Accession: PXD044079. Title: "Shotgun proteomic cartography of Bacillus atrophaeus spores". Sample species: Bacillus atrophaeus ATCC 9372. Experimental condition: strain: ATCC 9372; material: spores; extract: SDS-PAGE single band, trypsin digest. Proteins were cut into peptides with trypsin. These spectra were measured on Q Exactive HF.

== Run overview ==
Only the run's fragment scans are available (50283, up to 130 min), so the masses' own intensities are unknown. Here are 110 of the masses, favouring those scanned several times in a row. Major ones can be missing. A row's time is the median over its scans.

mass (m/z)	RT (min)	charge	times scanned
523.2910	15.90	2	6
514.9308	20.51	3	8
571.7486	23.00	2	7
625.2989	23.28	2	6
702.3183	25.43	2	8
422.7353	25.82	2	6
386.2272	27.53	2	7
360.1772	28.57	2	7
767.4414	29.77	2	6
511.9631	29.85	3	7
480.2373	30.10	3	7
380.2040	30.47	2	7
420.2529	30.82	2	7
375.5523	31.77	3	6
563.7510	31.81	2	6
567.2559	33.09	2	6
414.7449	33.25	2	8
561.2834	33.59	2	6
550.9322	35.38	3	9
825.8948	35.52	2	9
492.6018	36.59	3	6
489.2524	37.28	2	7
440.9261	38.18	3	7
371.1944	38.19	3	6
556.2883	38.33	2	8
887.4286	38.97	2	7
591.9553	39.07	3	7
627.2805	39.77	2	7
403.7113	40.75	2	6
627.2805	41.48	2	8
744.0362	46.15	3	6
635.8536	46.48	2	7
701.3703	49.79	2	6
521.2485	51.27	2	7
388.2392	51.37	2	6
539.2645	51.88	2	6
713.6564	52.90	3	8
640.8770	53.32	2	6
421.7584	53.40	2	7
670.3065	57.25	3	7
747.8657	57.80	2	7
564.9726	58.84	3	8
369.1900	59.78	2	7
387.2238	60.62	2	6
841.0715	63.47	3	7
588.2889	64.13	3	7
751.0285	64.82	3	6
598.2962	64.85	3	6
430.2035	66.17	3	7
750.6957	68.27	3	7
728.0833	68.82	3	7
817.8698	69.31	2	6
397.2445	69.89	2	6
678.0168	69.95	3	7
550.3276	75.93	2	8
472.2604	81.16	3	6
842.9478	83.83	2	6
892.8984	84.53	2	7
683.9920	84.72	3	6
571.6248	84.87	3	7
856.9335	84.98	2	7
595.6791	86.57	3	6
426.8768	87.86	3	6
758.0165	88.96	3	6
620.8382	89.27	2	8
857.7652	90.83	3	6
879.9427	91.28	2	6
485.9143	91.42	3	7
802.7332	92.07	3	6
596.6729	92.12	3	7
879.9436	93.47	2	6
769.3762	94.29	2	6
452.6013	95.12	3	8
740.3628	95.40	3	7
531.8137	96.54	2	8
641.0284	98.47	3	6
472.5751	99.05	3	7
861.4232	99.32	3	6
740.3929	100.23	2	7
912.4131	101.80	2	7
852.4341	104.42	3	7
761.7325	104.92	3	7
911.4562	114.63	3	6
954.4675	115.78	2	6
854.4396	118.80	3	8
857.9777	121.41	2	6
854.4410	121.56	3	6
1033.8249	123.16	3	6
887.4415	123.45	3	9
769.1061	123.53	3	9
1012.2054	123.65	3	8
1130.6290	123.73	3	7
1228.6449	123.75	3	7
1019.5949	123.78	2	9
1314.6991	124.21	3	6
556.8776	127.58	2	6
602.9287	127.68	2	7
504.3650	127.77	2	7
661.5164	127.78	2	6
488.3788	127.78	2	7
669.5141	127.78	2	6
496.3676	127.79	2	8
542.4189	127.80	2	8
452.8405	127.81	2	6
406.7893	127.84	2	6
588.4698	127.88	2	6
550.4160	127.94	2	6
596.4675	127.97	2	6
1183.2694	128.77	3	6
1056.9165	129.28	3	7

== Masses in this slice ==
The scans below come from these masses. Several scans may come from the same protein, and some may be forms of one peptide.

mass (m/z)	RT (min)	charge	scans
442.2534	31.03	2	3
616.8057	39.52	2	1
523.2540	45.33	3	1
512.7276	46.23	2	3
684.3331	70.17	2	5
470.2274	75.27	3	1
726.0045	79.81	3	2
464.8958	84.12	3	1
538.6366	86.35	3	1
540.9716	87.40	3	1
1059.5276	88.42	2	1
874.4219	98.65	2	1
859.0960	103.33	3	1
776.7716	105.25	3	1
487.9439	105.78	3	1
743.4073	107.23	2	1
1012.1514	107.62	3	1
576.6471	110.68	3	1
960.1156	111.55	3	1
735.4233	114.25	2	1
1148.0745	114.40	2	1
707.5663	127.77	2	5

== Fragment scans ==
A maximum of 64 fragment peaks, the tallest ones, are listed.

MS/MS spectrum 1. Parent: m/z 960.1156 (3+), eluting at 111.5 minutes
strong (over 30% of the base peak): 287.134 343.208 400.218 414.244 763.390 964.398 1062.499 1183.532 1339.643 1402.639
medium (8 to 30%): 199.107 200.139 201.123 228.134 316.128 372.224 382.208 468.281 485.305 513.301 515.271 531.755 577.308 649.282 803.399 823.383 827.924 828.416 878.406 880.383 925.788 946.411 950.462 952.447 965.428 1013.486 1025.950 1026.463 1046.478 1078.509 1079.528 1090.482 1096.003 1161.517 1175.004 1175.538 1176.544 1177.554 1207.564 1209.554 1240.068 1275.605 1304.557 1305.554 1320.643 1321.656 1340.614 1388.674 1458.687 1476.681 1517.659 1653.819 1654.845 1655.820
Assignments: y3 +PAR = 343.21 | y4 +A = 414.24 | y5 +Y = 577.31 | y6 +W = 763.39 | y7 +D = 878.41 | y9 +PS = 1062.50 | y9^2 = 531.76 | y10 +N = 1176.54 | y12 +PE = 1402.64 | y13 +D = 1517.66 | y14^2 +K = 823.38 | y17^2 +FEE = 1025.95 | y18^2 +E = 1090.48 | y19^2 +W = 1183.53 | y20^2 +I = 1240.07 | b3 +TAN = 287.13 | b4 +L = 400.22 | b5 +I = 513.30 | b7 +WE = 828.42 | b12 = 1476.68 | y19-NH3^2 = 1175.00 | b4-H2O = 382.21 | b12-H2O = 1458.69 | a4 = 372.22 | a5 = 485.31 | int. NL-CO = 200.14 | int. NL = 228.13 | int. WE = 316.13 | y10 13C = 1177.55
Putative peptide: TANLIWEFEEKDPENPSDWYAPAR (99%)

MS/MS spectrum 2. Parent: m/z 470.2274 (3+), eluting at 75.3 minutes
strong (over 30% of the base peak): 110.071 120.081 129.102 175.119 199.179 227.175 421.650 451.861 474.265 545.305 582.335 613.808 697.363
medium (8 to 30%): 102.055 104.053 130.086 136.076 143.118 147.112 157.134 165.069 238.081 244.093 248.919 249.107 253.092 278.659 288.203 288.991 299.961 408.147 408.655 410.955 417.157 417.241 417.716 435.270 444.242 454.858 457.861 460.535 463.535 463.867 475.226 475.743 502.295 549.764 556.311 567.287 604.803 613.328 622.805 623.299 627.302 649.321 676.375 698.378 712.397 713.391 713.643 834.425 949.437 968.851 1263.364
Assignments: y1 +R = 175.12 | y2 +I = 288.20 | y3 +F = 435.27 | y4 +F = 582.34 | y5 +D = 697.36 | y6 +H = 834.43 | y6^2 = 417.72 | y7 +D = 949.44 | y7^2 = 475.23 | y9^2 +AI = 567.29 | y10-NH3^2 = 622.81 | immonium M = 104.05 | immonium H = 110.07 | immonium F = 120.08
Putative peptide: M(ox)QAIDHDFFIR (99%)

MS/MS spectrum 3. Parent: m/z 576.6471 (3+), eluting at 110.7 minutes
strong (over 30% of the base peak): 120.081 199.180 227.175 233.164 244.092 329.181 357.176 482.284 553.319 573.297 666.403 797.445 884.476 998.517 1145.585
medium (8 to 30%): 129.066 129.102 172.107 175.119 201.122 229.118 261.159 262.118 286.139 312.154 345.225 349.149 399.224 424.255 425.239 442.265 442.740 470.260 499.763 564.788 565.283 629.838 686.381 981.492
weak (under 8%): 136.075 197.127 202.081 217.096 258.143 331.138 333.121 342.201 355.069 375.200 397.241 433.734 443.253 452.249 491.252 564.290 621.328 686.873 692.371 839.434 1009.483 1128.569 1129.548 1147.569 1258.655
Assignments: y1 +R = 175.12 | y3 +GI = 345.23 | y4 +H = 482.28 | y5 +A = 553.32 | y6 +L = 666.40 | y7 +M = 797.45 | y7^2 = 399.22 | y8 +S = 884.48 | y8^2 = 442.74 | y9 +N = 998.52 | y9^2 = 499.76 | y10 +F = 1145.59 | y10^2 = 573.30 | y11^2 +I = 629.84 | y12^2 +L = 686.38 | b2 +AG = 129.07 | b3 +D = 244.09 | b4 +L = 357.18 | b5 +L = 470.26 | y8-H2O^2 = 433.73 | y9-NH3 = 981.49 | y9-NH3^2 = 491.25 | y10-NH3 = 1128.57 | y10-H2O^2 = 564.29 | y10-NH3^2 = 564.79 | y11-NH3^2 = 621.33 | b5-H2O = 452.25 | a4 = 329.18 | a5 = 442.27 | int. LL-CO = 199.18 | int. DL-CO = 201.12 | int. NS = 202.08 | int. LL = 227.18 | int. DL = 229.12 | int. IF-CO = 233.16 | int. IF = 261.16 | int. FN = 262.12 | int. GDL = 286.14 | int. FNS-H2O = 331.14 | int. NSM = 333.12 | int. DLL = 342.20 | int. FNS = 349.15 | int. IFN = 375.20 | immonium F = 120.08
Putative peptide: AGDLLIFNSMLAHGIR (99%)

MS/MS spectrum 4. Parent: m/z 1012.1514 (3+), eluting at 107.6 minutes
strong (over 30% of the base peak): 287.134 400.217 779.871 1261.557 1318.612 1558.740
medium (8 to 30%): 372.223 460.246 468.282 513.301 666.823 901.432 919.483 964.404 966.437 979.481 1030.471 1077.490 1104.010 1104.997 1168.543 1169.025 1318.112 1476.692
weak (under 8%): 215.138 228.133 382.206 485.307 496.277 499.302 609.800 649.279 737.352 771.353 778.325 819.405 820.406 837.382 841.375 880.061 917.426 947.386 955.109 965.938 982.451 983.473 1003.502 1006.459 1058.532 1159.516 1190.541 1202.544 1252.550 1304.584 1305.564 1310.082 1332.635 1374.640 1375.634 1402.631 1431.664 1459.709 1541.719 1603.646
Compared with scan 1, the neutral mass is about 156.11 Da heavier. The peaks in common include scan 1's b3, b4, b5 and b12. Moved by the same mass, divided by the ion's charge: that scan's y6 to 919.48 (y7 here), y9^2 to 609.80 (y10^2 here), y10 to 1332.64 (y11 here), y12 to 1558.74 (y13 here), y14^2 to 901.43 (y15^2 here).
Assignments: y4 = 499.30 | y7 +WYA = 919.48 | y7^2 = 460.25 | y10^2 +PSD = 609.80 | y11 +N = 1332.64 | y11^2 = 666.82 | y13 +PE = 1558.74 | y13^2 = 779.87 | y14^2 +D = 837.38 | y15^2 +K = 901.43 | y16^2 +E = 965.94 | y17^2 +E = 1030.47 | y18^2 +F = 1104.01 | y19^2 +E = 1168.54 | y20^2 +W = 1261.56 | y21^2 +I = 1318.11 | y22^2 +L = 1374.64 | y23^2 +N = 1431.66 | b3 +TAN = 287.13 | b4 +L = 400.22 | b5 +I = 513.30 | b12 = 1476.69 | y13-NH3 = 1541.72 | y13-NH3^2 = 771.35 | y19-H2O^2 = 1159.52 | y20-H2O^2 = 1252.55 | b4-H2O = 382.21 | b5-NH3 = 496.28 | a4 = 372.22 | a5 = 485.31 | prec-NH3^3 = 1006.46 | int. NL = 228.13 | y16^2 13C = 966.44 | y21^2 13C = 1318.61
Putative peptide: TANLIWEFEEKDPENPSDWYAPARR (99%)

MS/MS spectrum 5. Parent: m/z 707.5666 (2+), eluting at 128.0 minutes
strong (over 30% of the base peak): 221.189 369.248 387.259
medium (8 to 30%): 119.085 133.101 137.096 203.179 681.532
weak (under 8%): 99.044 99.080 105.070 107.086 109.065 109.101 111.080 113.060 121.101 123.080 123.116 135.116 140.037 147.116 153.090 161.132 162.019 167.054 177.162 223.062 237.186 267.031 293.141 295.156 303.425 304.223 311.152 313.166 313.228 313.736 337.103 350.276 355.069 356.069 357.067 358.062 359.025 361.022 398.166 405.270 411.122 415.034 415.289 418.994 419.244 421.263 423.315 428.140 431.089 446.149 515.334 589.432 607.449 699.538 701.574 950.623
Assignments: no ion series assigned
Putative peptide: not identified

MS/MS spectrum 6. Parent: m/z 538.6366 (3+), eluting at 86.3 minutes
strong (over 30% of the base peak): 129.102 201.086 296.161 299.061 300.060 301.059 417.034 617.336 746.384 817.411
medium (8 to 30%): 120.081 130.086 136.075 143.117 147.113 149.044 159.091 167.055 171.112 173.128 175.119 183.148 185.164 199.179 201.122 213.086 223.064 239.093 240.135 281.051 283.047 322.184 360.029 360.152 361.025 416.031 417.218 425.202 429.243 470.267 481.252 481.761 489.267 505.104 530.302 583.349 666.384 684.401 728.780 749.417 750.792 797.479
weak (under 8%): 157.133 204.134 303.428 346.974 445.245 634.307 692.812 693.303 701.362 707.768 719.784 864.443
Assignments: y1 +R = 175.12 | y3 +NQ = 417.22 | y4 +L = 530.30 | y5 +S = 617.34 | y6 +E = 746.38 | y7 +A = 817.41 | b4 = 470.27 | b5 +L = 583.35 | b6 +T = 684.40 | b7 +I = 797.48 | b6-H2O = 666.38
Putative peptide: KNNILTIAESLNQR (99%)

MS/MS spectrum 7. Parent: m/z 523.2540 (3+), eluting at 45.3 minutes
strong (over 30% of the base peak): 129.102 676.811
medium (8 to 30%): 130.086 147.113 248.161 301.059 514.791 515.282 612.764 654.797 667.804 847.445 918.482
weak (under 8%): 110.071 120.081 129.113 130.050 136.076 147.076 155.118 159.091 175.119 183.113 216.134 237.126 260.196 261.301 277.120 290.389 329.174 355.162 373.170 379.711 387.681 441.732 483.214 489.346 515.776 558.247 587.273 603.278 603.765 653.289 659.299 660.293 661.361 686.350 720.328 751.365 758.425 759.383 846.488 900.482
Assignments: y1 +K = 147.11 | y14^2 = 720.33 | b4^2 = 237.13 | y1-H2O = 129.10 | y1-NH3 = 130.09
Putative peptide: KIAC(cam)IMGDGSTTGEK (55%)

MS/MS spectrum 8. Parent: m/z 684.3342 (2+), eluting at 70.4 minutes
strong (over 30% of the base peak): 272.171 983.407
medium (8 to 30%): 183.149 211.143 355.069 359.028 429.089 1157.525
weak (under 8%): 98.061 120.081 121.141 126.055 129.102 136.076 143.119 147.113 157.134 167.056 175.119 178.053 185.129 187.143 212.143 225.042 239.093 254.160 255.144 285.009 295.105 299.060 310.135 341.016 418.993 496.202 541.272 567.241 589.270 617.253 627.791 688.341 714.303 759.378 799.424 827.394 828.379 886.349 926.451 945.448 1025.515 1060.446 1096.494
Assignments: y1 +R = 175.12 | y2 +P = 272.17 | y5 +PGD = 541.27 | y6 +F = 688.34 | y7 +A = 759.38 | y9 +GE = 945.45 | y11 +PD = 1157.53 | y12^2 +P = 627.79 | b2 +IP = 211.14 | b8 = 827.39 | b11 +PGD = 1096.49 | y2-H2O = 254.16 | y2-NH3 = 255.14 | a2 = 183.15 | int. PPDGE = 496.20 | int. PPDGEA = 567.24 | int. PDGEAF = 617.25 | immonium F = 120.08
Putative peptide: IPPDGEAFPGDPR (99%)

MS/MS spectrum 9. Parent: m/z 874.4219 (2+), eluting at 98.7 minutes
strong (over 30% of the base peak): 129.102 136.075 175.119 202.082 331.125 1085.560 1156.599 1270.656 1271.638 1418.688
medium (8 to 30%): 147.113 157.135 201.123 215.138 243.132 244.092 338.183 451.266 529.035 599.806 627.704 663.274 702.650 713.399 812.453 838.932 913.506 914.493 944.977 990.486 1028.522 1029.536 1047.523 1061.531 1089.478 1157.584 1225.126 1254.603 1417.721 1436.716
Assignments: y1 +R = 175.12 | y2 +Y = 338.18 | y3 +I = 451.27 | y5 +YV = 713.40 | y7 +TV = 913.51 | y9 +GD = 1085.56 | y10 +A = 1156.60 | y11 +N = 1270.66 | y12 +F = 1417.72 | b2 +SN = 202.08 | b3 +E = 331.13 | b6 +FNA = 663.27 | int. TV = 201.12 | int. NE = 244.09 | immonium Y = 136.08
Putative peptide: SNEFNAGDTVYVIYR (99%)

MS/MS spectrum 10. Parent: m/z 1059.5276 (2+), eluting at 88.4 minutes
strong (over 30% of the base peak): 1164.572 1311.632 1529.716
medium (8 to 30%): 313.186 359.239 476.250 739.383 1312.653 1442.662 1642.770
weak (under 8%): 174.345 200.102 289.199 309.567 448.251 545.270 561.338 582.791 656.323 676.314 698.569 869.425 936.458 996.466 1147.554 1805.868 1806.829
Assignments: y3 +ALR = 359.24 | y6 +HNE = 739.38 | y8 +QE = 996.47 | y10 +PA = 1164.57 | y10^2 = 582.79 | y11 +F = 1311.63 | y11^2 = 656.32 | y12 +M = 1442.66 | y13 +S = 1529.72 | y14 +I = 1642.77 | y15 +Y = 1805.87 | b3 +LAQ = 313.19 | b4 +Y = 476.25 | y10-NH3 = 1147.55 | b8-H2O = 936.46 | a4 = 448.25 | int. AQ = 200.10
Putative peptide: LAQYISMFPAQEHNEALR (99%)

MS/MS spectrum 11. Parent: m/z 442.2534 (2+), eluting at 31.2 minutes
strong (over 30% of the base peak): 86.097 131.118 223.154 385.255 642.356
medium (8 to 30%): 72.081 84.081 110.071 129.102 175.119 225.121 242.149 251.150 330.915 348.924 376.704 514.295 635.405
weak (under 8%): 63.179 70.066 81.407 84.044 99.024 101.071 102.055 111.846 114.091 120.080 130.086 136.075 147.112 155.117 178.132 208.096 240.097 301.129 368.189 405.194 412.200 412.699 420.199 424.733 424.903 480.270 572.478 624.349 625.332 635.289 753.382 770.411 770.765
Assignments: y1 +R = 175.12 | y3 +PL = 385.26 | y4 +E = 514.30 | y5 +Q = 642.36 | y6 +Q = 770.41 | b2 +LQ = 242.15 | y5-H2O = 624.35 | y5-NH3 = 625.33 | y6-NH3 = 753.38 | y6-H2O^2 = 376.70 | b2-NH3 = 225.12 | immonium P = 70.07 | immonium E-H2O = 84.04 | immonium L/I = 86.10 | immonium Q = 101.07 | immonium E = 102.06
Putative peptide: LQQEPLR (99%)

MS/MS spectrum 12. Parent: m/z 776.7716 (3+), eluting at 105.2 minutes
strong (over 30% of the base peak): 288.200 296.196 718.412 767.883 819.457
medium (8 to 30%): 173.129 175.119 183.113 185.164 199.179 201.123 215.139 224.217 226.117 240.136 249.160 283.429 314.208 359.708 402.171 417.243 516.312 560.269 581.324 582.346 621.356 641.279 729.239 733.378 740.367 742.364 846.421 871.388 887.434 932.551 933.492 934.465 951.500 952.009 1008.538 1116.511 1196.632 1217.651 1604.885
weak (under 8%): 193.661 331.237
Assignments: y5 = 621.36 | y6 +P = 718.41 | y6^2 = 359.71 | y7 +T = 819.46 | y8 +L = 932.55 | y11 +GPM = 1217.65 | y17^2 = 951.50 | b2 +VT = 201.12 | b3 +I = 314.21 | b2-H2O = 183.11 | b3-H2O = 296.20 | a2 = 173.13 | int. TI = 215.14 | y17^2 13C = 952.01
Putative peptide: VTIIGIQKEEGPMLTPPLTYK (90%)

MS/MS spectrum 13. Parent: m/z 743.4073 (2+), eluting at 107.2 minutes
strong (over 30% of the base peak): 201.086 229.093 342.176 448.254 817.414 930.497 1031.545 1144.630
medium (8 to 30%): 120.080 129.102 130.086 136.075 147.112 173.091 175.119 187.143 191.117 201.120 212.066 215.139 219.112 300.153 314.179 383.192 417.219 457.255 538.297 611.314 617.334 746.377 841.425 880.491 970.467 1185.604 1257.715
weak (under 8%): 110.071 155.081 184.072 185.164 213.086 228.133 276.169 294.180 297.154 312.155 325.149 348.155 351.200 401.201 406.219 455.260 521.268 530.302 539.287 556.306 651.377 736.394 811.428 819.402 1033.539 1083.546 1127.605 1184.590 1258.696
Relative to scan 6, the neutral mass is about 128.09 Da lighter. Recurring here: that scan's y1, y3, y4, y5, y6 and y7. Moved by the same mass: scan 6's b4 to 342.18 (b3 here), b5 to 455.26 (b4 here), b6 to 556.31 (b5 here).
Assignments: y1 +R = 175.12 | y3 +NQ = 417.22 | y4 +L = 530.30 | y5 +S = 617.33 | y6 +E = 746.38 | y7 +A = 817.41 | y8 +I = 930.50 | y9 +T = 1031.55 | y10 +L = 1144.63 | y11 +I = 1257.72 | b2 +NN = 229.09 | b3 +I = 342.18 | b4 +L = 455.26 | b5 +T = 556.31 | y10-NH3 = 1127.61 | b2-NH3 = 212.07 | b3-NH3 = 325.15 | b5-H2O = 538.30 | b6-H2O = 651.38 | a3 = 314.18 | int. LT-CO = 187.14 | int. LT = 215.14 | int. NI = 228.13
Putative peptide: NNILTIAESLNQR (99%)
Apparently also in the isolation window: AEVTIEVMYPGFK/2 at m/z 742.38, with y1 = 147.11 | b2 = 201.09 | y2 = 294.18 | b3 = 300.15 | y3 = 351.20 | b4 = 401.20 | y4 = 448.25 | y5 = 611.31 | y7 = 841.43 | y8 = 970.47 | y9 = 1083.55

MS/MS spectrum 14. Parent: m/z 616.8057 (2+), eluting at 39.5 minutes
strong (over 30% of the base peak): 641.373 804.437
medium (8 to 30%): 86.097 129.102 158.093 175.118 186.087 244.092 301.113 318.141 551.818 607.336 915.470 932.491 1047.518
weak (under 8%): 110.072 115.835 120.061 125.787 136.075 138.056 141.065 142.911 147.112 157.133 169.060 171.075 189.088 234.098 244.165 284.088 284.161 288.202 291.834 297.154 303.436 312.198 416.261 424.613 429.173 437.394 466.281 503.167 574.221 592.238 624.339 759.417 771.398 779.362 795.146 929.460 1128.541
Assignments: y1 +R = 175.12 | y2 +I = 288.20 | y3 +Q = 416.26 | y5 +PQ = 641.37 | y6 +Y = 804.44 | y7 +Q = 932.49 | y8 +D = 1047.52 | b2 +NA = 186.09 | b3 +D = 301.11 | b4 +Q = 429.17 | b5 +Y = 592.24 | y5-NH3 = 624.34 | y7-NH3 = 915.47 | b2-NH3 = 169.06 | b3-NH3 = 284.09 | b5-H2O = 574.22 | a2 = 158.09 | int. DQ = 244.09 | immonium L/I = 86.10 | immonium Y = 136.08
Putative peptide: NADQYPQQIR (99%)

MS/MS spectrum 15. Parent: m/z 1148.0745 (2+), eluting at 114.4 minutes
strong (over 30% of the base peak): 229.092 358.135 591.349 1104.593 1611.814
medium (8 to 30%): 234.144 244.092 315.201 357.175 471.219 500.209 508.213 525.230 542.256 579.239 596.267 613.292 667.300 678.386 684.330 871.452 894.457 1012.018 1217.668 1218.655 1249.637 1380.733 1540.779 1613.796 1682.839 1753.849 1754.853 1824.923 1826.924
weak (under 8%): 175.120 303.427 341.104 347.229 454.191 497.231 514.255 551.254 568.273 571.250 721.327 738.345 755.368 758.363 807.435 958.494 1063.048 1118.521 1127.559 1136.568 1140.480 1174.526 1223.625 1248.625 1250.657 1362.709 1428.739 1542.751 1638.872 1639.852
Assignments: y2 +SK = 234.14 | y3 +I = 347.23 | y5 +PF = 591.35 | y6 +S = 678.39 | y7 +E = 807.44 | y8 +S = 894.46 | y10 +PL = 1104.59 | y11 +L = 1217.67 | y12 +Y = 1380.73 | y13 +C(cam) = 1540.78 | y14 +A = 1611.81 | y15 +A = 1682.84 | y17 +AA = 1824.92 | b2 +NN = 229.09 | b3 +E = 358.14 | b4 +I = 471.22 | b5 +A = 542.26 | b6 +A = 613.29 | b7 +A = 684.33 | b8 +A = 755.37 | y12-H2O = 1362.71 | b3-NH3 = 341.10 | b4-NH3 = 454.19 | b5-NH3 = 525.23 | b6-NH3 = 596.27 | b7-NH3 = 667.30 | b8-NH3 = 738.35 | b11-NH3 = 1174.53 | int. NE = 244.09 | int. NEI = 357.18
Putative peptide: NNEIAAAAC(cam)YLPLSESPFISK (99%)

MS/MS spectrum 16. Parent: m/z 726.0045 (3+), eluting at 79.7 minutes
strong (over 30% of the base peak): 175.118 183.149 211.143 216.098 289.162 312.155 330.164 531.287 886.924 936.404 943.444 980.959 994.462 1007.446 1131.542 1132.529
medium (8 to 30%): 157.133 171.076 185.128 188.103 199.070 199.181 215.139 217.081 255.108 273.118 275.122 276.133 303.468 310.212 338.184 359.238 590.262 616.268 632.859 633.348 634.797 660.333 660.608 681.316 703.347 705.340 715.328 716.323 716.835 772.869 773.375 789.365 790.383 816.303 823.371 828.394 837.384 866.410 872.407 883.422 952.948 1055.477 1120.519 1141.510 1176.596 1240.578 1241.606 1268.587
Assignments: y1 +R = 175.12 | y2 +N = 289.16 | y4 +WD = 590.26 | y5 +L = 703.35 | y6 +Y = 866.41 | y7 +Q = 994.46 | y8 +H = 1131.54 | y9 +H = 1268.59 | y9^2 = 634.80 | y10^2 +Y = 716.32 | y11^2 +L = 772.87 | y12^2 +E = 837.38 | y15^2 +GMV = 980.96 | b2 +NT = 216.10 | b3 +G = 273.12 | b14^2 = 886.92 | y12-H2O^2 = 828.39 | y14-H2O^2 = 943.44 | b2-NH3 = 199.07 | b3-H2O = 255.11 | a2 = 188.10 | int. HH = 275.12 | y11^2 13C = 773.38
Putative peptide: NTGMVELYHHQYLWDNR (99%)
Apparently also in the isolation window: ESLIAM(ox)EEGDALR/2 at m/z 725.35, with b2 = 217.08 | b3 = 330.16 | y3 = 359.24 | y5 = 531.29 | y7 = 789.37 | y8 = 936.40 | y9 = 1007.45 | y10 = 1120.52

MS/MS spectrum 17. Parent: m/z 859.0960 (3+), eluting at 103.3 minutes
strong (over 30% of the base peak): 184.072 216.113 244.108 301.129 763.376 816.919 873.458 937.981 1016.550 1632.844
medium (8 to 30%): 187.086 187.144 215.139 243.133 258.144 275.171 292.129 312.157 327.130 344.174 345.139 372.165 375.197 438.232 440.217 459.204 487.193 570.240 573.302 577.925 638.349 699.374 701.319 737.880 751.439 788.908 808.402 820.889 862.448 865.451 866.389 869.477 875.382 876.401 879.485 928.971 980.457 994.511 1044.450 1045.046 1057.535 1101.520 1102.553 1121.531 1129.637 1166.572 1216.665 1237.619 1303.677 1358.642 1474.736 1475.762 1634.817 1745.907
Assignments: y2 +QK = 275.17 | y3 +Y = 438.23 | y5 +SL = 638.35 | y6 +L = 751.44 | y7 +Q = 879.49 | y8 +H = 1016.55 | y9 +I = 1129.64 | y10 +S = 1216.67 | y11 +S = 1303.68 | y13 +GN = 1474.74 | y13^2 = 737.88 | y15 +GT = 1632.84 | y15^2 = 816.92 | y16 +I = 1745.91 | y16^2 = 873.46 | y17^2 +E = 937.98 | y18^2 +I = 994.51 | y19^2 +T = 1045.05 | y20^2 +D = 1102.55 | y22^2 +GA = 1166.57 | b2 +GW = 244.11 | b3 +G = 301.13 | b4 +A = 372.17 | b5 +D = 487.19 | b7 +TI = 701.32 | b11 = 1101.52 | y2-NH3 = 258.14 | y15-NH3^2 = 808.40 | y17-H2O^2 = 928.97 | a2 = 216.11 | int. TI-CO = 187.14 | int. TI = 215.14 | int. IE = 243.13 | int. YQ = 292.13 | int. GADT = 345.14 | int. DTIE = 459.20
Putative peptide: GWGADTIEIGTGNSSIHQLSLYQK (99%)

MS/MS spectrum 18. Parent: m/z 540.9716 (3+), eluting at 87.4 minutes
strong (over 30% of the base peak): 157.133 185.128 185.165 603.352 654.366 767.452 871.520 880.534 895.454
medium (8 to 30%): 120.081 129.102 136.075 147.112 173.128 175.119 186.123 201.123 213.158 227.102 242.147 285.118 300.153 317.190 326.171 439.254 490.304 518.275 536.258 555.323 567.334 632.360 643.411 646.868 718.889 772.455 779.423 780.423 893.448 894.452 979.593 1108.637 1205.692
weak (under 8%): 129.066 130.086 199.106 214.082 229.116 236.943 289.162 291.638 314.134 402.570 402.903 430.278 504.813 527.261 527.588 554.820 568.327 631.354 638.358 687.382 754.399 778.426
Assignments: y1 +R = 175.12 | y3 +AA = 317.19 | y4 +I = 430.28 | y5 +H = 567.33 | y6 +S = 654.37 | y7 +I = 767.45 | y8 +L = 880.53 | y9 +V = 979.59 | y9^2 = 490.30 | y10 +E = 1108.64 | y10^2 = 554.82 | y11 +P = 1205.69 | y11^2 = 603.35 | y12^2 +S = 646.87 | y14^2 +GS = 718.89 | b2 +LA = 185.13 | b3 +G = 242.15 | y12-NH3^2 = 638.36 | a2 = 157.13 | int. AG = 129.07 | int. IS-CO = 173.13 | int. VL-CO = 185.17 | int. PE-CO = 199.11 | int. IS = 201.12 | int. VL = 213.16 | int. PE = 227.10 | int. EV = 229.12 | int. SPE = 314.13 | int. PEV = 326.17 | int. PEVL = 439.25
Putative peptide: LAGSSPEVLISHIAAR (99%)

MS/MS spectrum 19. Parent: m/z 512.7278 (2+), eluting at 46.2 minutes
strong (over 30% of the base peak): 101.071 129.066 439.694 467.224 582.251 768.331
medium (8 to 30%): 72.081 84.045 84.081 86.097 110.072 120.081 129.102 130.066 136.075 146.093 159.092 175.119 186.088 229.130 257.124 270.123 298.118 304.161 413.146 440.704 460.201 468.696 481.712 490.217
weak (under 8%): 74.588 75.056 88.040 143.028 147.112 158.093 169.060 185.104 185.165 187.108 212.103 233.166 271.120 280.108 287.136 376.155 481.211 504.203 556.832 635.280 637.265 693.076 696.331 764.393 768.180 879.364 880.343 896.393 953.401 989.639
Assignments: y1 +R = 175.12 | y2 +E = 304.16 | y3 +Y = 467.22 | y4 +D = 582.25 | y5 +W = 768.33 | y6 +Q = 896.39 | y7 +G = 953.40 | b2 +AG = 129.07 | b3 +Q = 257.12 | y1-NH3 = 158.09 | y2-NH3 = 287.14 | y5-NH3^2 = 376.16 | y6-NH3 = 879.36 | y6-H2O^2 = 439.69 | y7-NH3^2 = 468.70 | a2 = 101.07 | a3 = 229.13 | int. GQ = 186.09 | immonium E-H2O = 84.05 | immonium D = 88.04 | immonium Y = 136.08 | immonium W = 159.09
Putative peptide: AGQWDYER (99%)

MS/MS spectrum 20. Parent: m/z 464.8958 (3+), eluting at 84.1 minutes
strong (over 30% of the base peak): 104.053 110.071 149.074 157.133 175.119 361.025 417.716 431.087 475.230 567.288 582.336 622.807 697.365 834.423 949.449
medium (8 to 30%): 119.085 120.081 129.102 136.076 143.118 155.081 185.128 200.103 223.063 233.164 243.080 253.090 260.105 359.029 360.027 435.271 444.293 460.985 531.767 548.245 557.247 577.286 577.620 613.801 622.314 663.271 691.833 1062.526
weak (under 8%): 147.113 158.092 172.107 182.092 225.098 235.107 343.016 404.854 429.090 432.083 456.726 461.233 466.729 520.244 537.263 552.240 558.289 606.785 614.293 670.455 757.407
Against scan 2, this peptide measures about 15.99 Da lighter. The peaks in common include that scan's y3, y4, y5, y6, y6^2, y7, y7^2 and y9^2.
Assignments: y1 +R = 175.12 | y3 +FI = 435.27 | y4 +F = 582.34 | y5 +D = 697.37 | y6 +H = 834.42 | y6^2 = 417.72 | y7 +D = 949.45 | y7^2 = 475.23 | y8 +I = 1062.53 | y8^2 = 531.77 | y9^2 +A = 567.29 | b2 +MQ = 260.11 | y1-NH3 = 158.09 | y9-H2O^2 = 558.29 | y10-H2O^2 = 622.31 | y10-NH3^2 = 622.81 | b2-NH3 = 243.08 | int. AI-CO = 157.13 | int. QA-CO = 172.11 | int. AI = 185.13 | int. QA = 200.10 | int. DH-CO = 225.10 | int. DH = 253.09 | immonium M = 104.05 | immonium H = 110.07 | immonium F = 120.08
Putative peptide: MQAIDHDFFIR (99%)

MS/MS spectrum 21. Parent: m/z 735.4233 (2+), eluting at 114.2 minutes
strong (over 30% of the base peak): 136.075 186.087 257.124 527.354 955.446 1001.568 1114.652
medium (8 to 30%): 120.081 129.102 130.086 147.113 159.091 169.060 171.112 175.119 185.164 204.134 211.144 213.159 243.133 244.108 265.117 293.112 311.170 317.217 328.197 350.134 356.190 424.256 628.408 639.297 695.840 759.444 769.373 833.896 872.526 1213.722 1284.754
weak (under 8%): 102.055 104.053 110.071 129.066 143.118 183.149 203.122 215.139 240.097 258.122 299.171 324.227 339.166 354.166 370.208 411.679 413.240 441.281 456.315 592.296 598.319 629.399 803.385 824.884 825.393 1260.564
Assignments: y1 +K = 147.11 | y2 +G = 204.13 | y3 +L = 317.22 | y5 +PL = 527.35 | y7 +MT = 759.44 | y8 +L = 872.53 | y9 +E = 1001.57 | y10 +I = 1114.65 | y11 +V = 1213.72 | y12 +A = 1284.75 | b2 +GQ = 186.09 | b3 +A = 257.12 | b4 +V = 356.19 | b6 +IE = 598.32 | y1-H2O = 129.10 | y1-NH3 = 130.09 | b2-NH3 = 169.06 | b3-NH3 = 240.10 | b4-NH3 = 339.17 | a4 = 328.20 | int. AV-CO = 143.12 | int. AV = 171.11 | int. PL-CO = 183.15 | int. VI-CO = 185.16 | int. PL = 211.14 | int. VI = 213.16 | int. IE-CO = 215.14 | int. IE = 243.13 | int. QAV = 299.17 | int. PLL = 324.23 | int. AVIE = 413.24 | immonium E = 102.06 | immonium M = 104.05
Putative peptide: GQAVIELMTPLLGK (99%)

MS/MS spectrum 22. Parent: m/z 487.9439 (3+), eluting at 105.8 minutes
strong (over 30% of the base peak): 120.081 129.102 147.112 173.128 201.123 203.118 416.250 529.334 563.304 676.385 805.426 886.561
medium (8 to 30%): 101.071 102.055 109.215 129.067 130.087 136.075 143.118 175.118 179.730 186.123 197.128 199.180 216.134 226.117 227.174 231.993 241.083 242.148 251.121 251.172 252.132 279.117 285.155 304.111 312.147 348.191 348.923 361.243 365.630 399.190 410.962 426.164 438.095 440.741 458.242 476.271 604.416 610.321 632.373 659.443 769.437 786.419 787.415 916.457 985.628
Assignments: y1 +K = 147.11 | y3 +TL = 361.24 | y4 +D = 476.27 | y5 +S = 563.30 | y6 +I = 676.39 | y7 +E = 805.43 | b2 +SK = 216.13 | b4 +SL = 416.25 | b5 +I = 529.33 | y1-H2O = 129.10 | y1-NH3 = 130.09 | y7-H2O = 787.42 | y8-NH3 = 916.46 | y8-H2O^2 = 458.24 | b3-H2O = 285.16 | int. SDT = 304.11 | immonium Q = 101.07 | immonium E = 102.06
Putative peptide: SKSLIQEISDTLK (99%)

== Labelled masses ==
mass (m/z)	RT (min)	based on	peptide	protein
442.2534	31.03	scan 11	LQQEPLR	Phytanoyl-CoA dioxygenase (A0ABM5M4N1)
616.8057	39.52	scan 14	NADQYPQQIR	Monooxygenase (A0ABM5M2J2)
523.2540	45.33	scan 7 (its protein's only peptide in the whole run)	KIAC(cam)IMGDGSTTGEK (uncertain)	Transcriptional regulator (LacI family) protein (A0ABM5LUQ5), if the peptide is right (rests on one peptide)
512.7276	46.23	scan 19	AGQWDYER	YugN-like family protein (A0ABM5LWA6)
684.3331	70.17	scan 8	IPPDGEAFPGDPR	Phytanoyl-CoA dioxygenase (A0ABM5M4N1)
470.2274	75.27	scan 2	M(ox)QAIDHDFFIR	Acyltransferase (A0ABM5M1G0)
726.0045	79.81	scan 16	NTGMVELYHHQYLWDNR	Phytanoyl-CoA dioxygenase (A0ABM5M4N1)
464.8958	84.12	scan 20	MQAIDHDFFIR	Acyltransferase (A0ABM5M1G0)
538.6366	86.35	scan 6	KNNILTIAESLNQR	Phytanoyl-CoA dioxygenase (A0ABM5M4N1)
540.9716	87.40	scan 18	LAGSSPEVLISHIAAR	Monooxygenase (A0ABM5M2J2)
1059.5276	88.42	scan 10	LAQYISMFPAQEHNEALR	Phytanoyl-CoA dioxygenase (A0ABM5M4N1)
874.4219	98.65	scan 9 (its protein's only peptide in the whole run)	SNEFNAGDTVYVIYR	TRAP-like transcriptional regulator (A0ABM5LVI9) (rests on one peptide)
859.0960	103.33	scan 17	GWGADTIEIGTGNSSIHQLSLYQK	Acyltransferase (A0ABM5M1G0)
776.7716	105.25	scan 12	VTIIGIQKEEGPMLTPPLTYK	YugO (A0ABM5M0N5)
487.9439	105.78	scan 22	SKSLIQEISDTLK	YugN-like family protein (A0ABM5LWA6)
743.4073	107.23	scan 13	NNILTIAESLNQR	Phytanoyl-CoA dioxygenase (A0ABM5M4N1)
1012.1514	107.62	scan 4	TANLIWEFEEKDPENPSDWYAPARR	Phytanoyl-CoA dioxygenase (A0ABM5M4N1)
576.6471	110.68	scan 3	AGDLLIFNSMLAHGIR	Phytanoyl-CoA dioxygenase (A0ABM5M4N1)
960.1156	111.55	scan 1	TANLIWEFEEKDPENPSDWYAPAR	Phytanoyl-CoA dioxygenase (A0ABM5M4N1)
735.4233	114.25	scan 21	GQAVIELMTPLLGK	YugN-like family protein (A0ABM5LWA6)
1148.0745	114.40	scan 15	NNEIAAAAC(cam)YLPLSESPFISK	dacA
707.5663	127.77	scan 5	unlabelled	-

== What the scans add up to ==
- Scans 1, 3, 4, 6, 8, 10, 11, 13 and 16: 9 peptides of Phytanoyl-CoA dioxygenase (BATR1942_20830, A0ABM5M4N1). These scans cover residues 4-24, 54-78, 87-103, 215-230, 239-256 and 267-279 of its 304 residues.
- Scans 2, 17 and 20: 2 peptides of Acyltransferase (BATR1942_14875, A0ABM5M1G0). These scans cover residues 91-114 and 119-129 of its 152 residues.
- Scans 14 and 18: 2 peptides of Monooxygenase (BATR1942_16955, A0ABM5M2J2). These scans cover residues 51-66 and 127-136 of its 333 residues.
- Scans 19, 21 and 22: 3 peptides of YugN-like family protein (BATR1942_05245, A0ABM5LWA6). These scans cover residues 30-37, 67-80 and 103-115 of its 119 residues.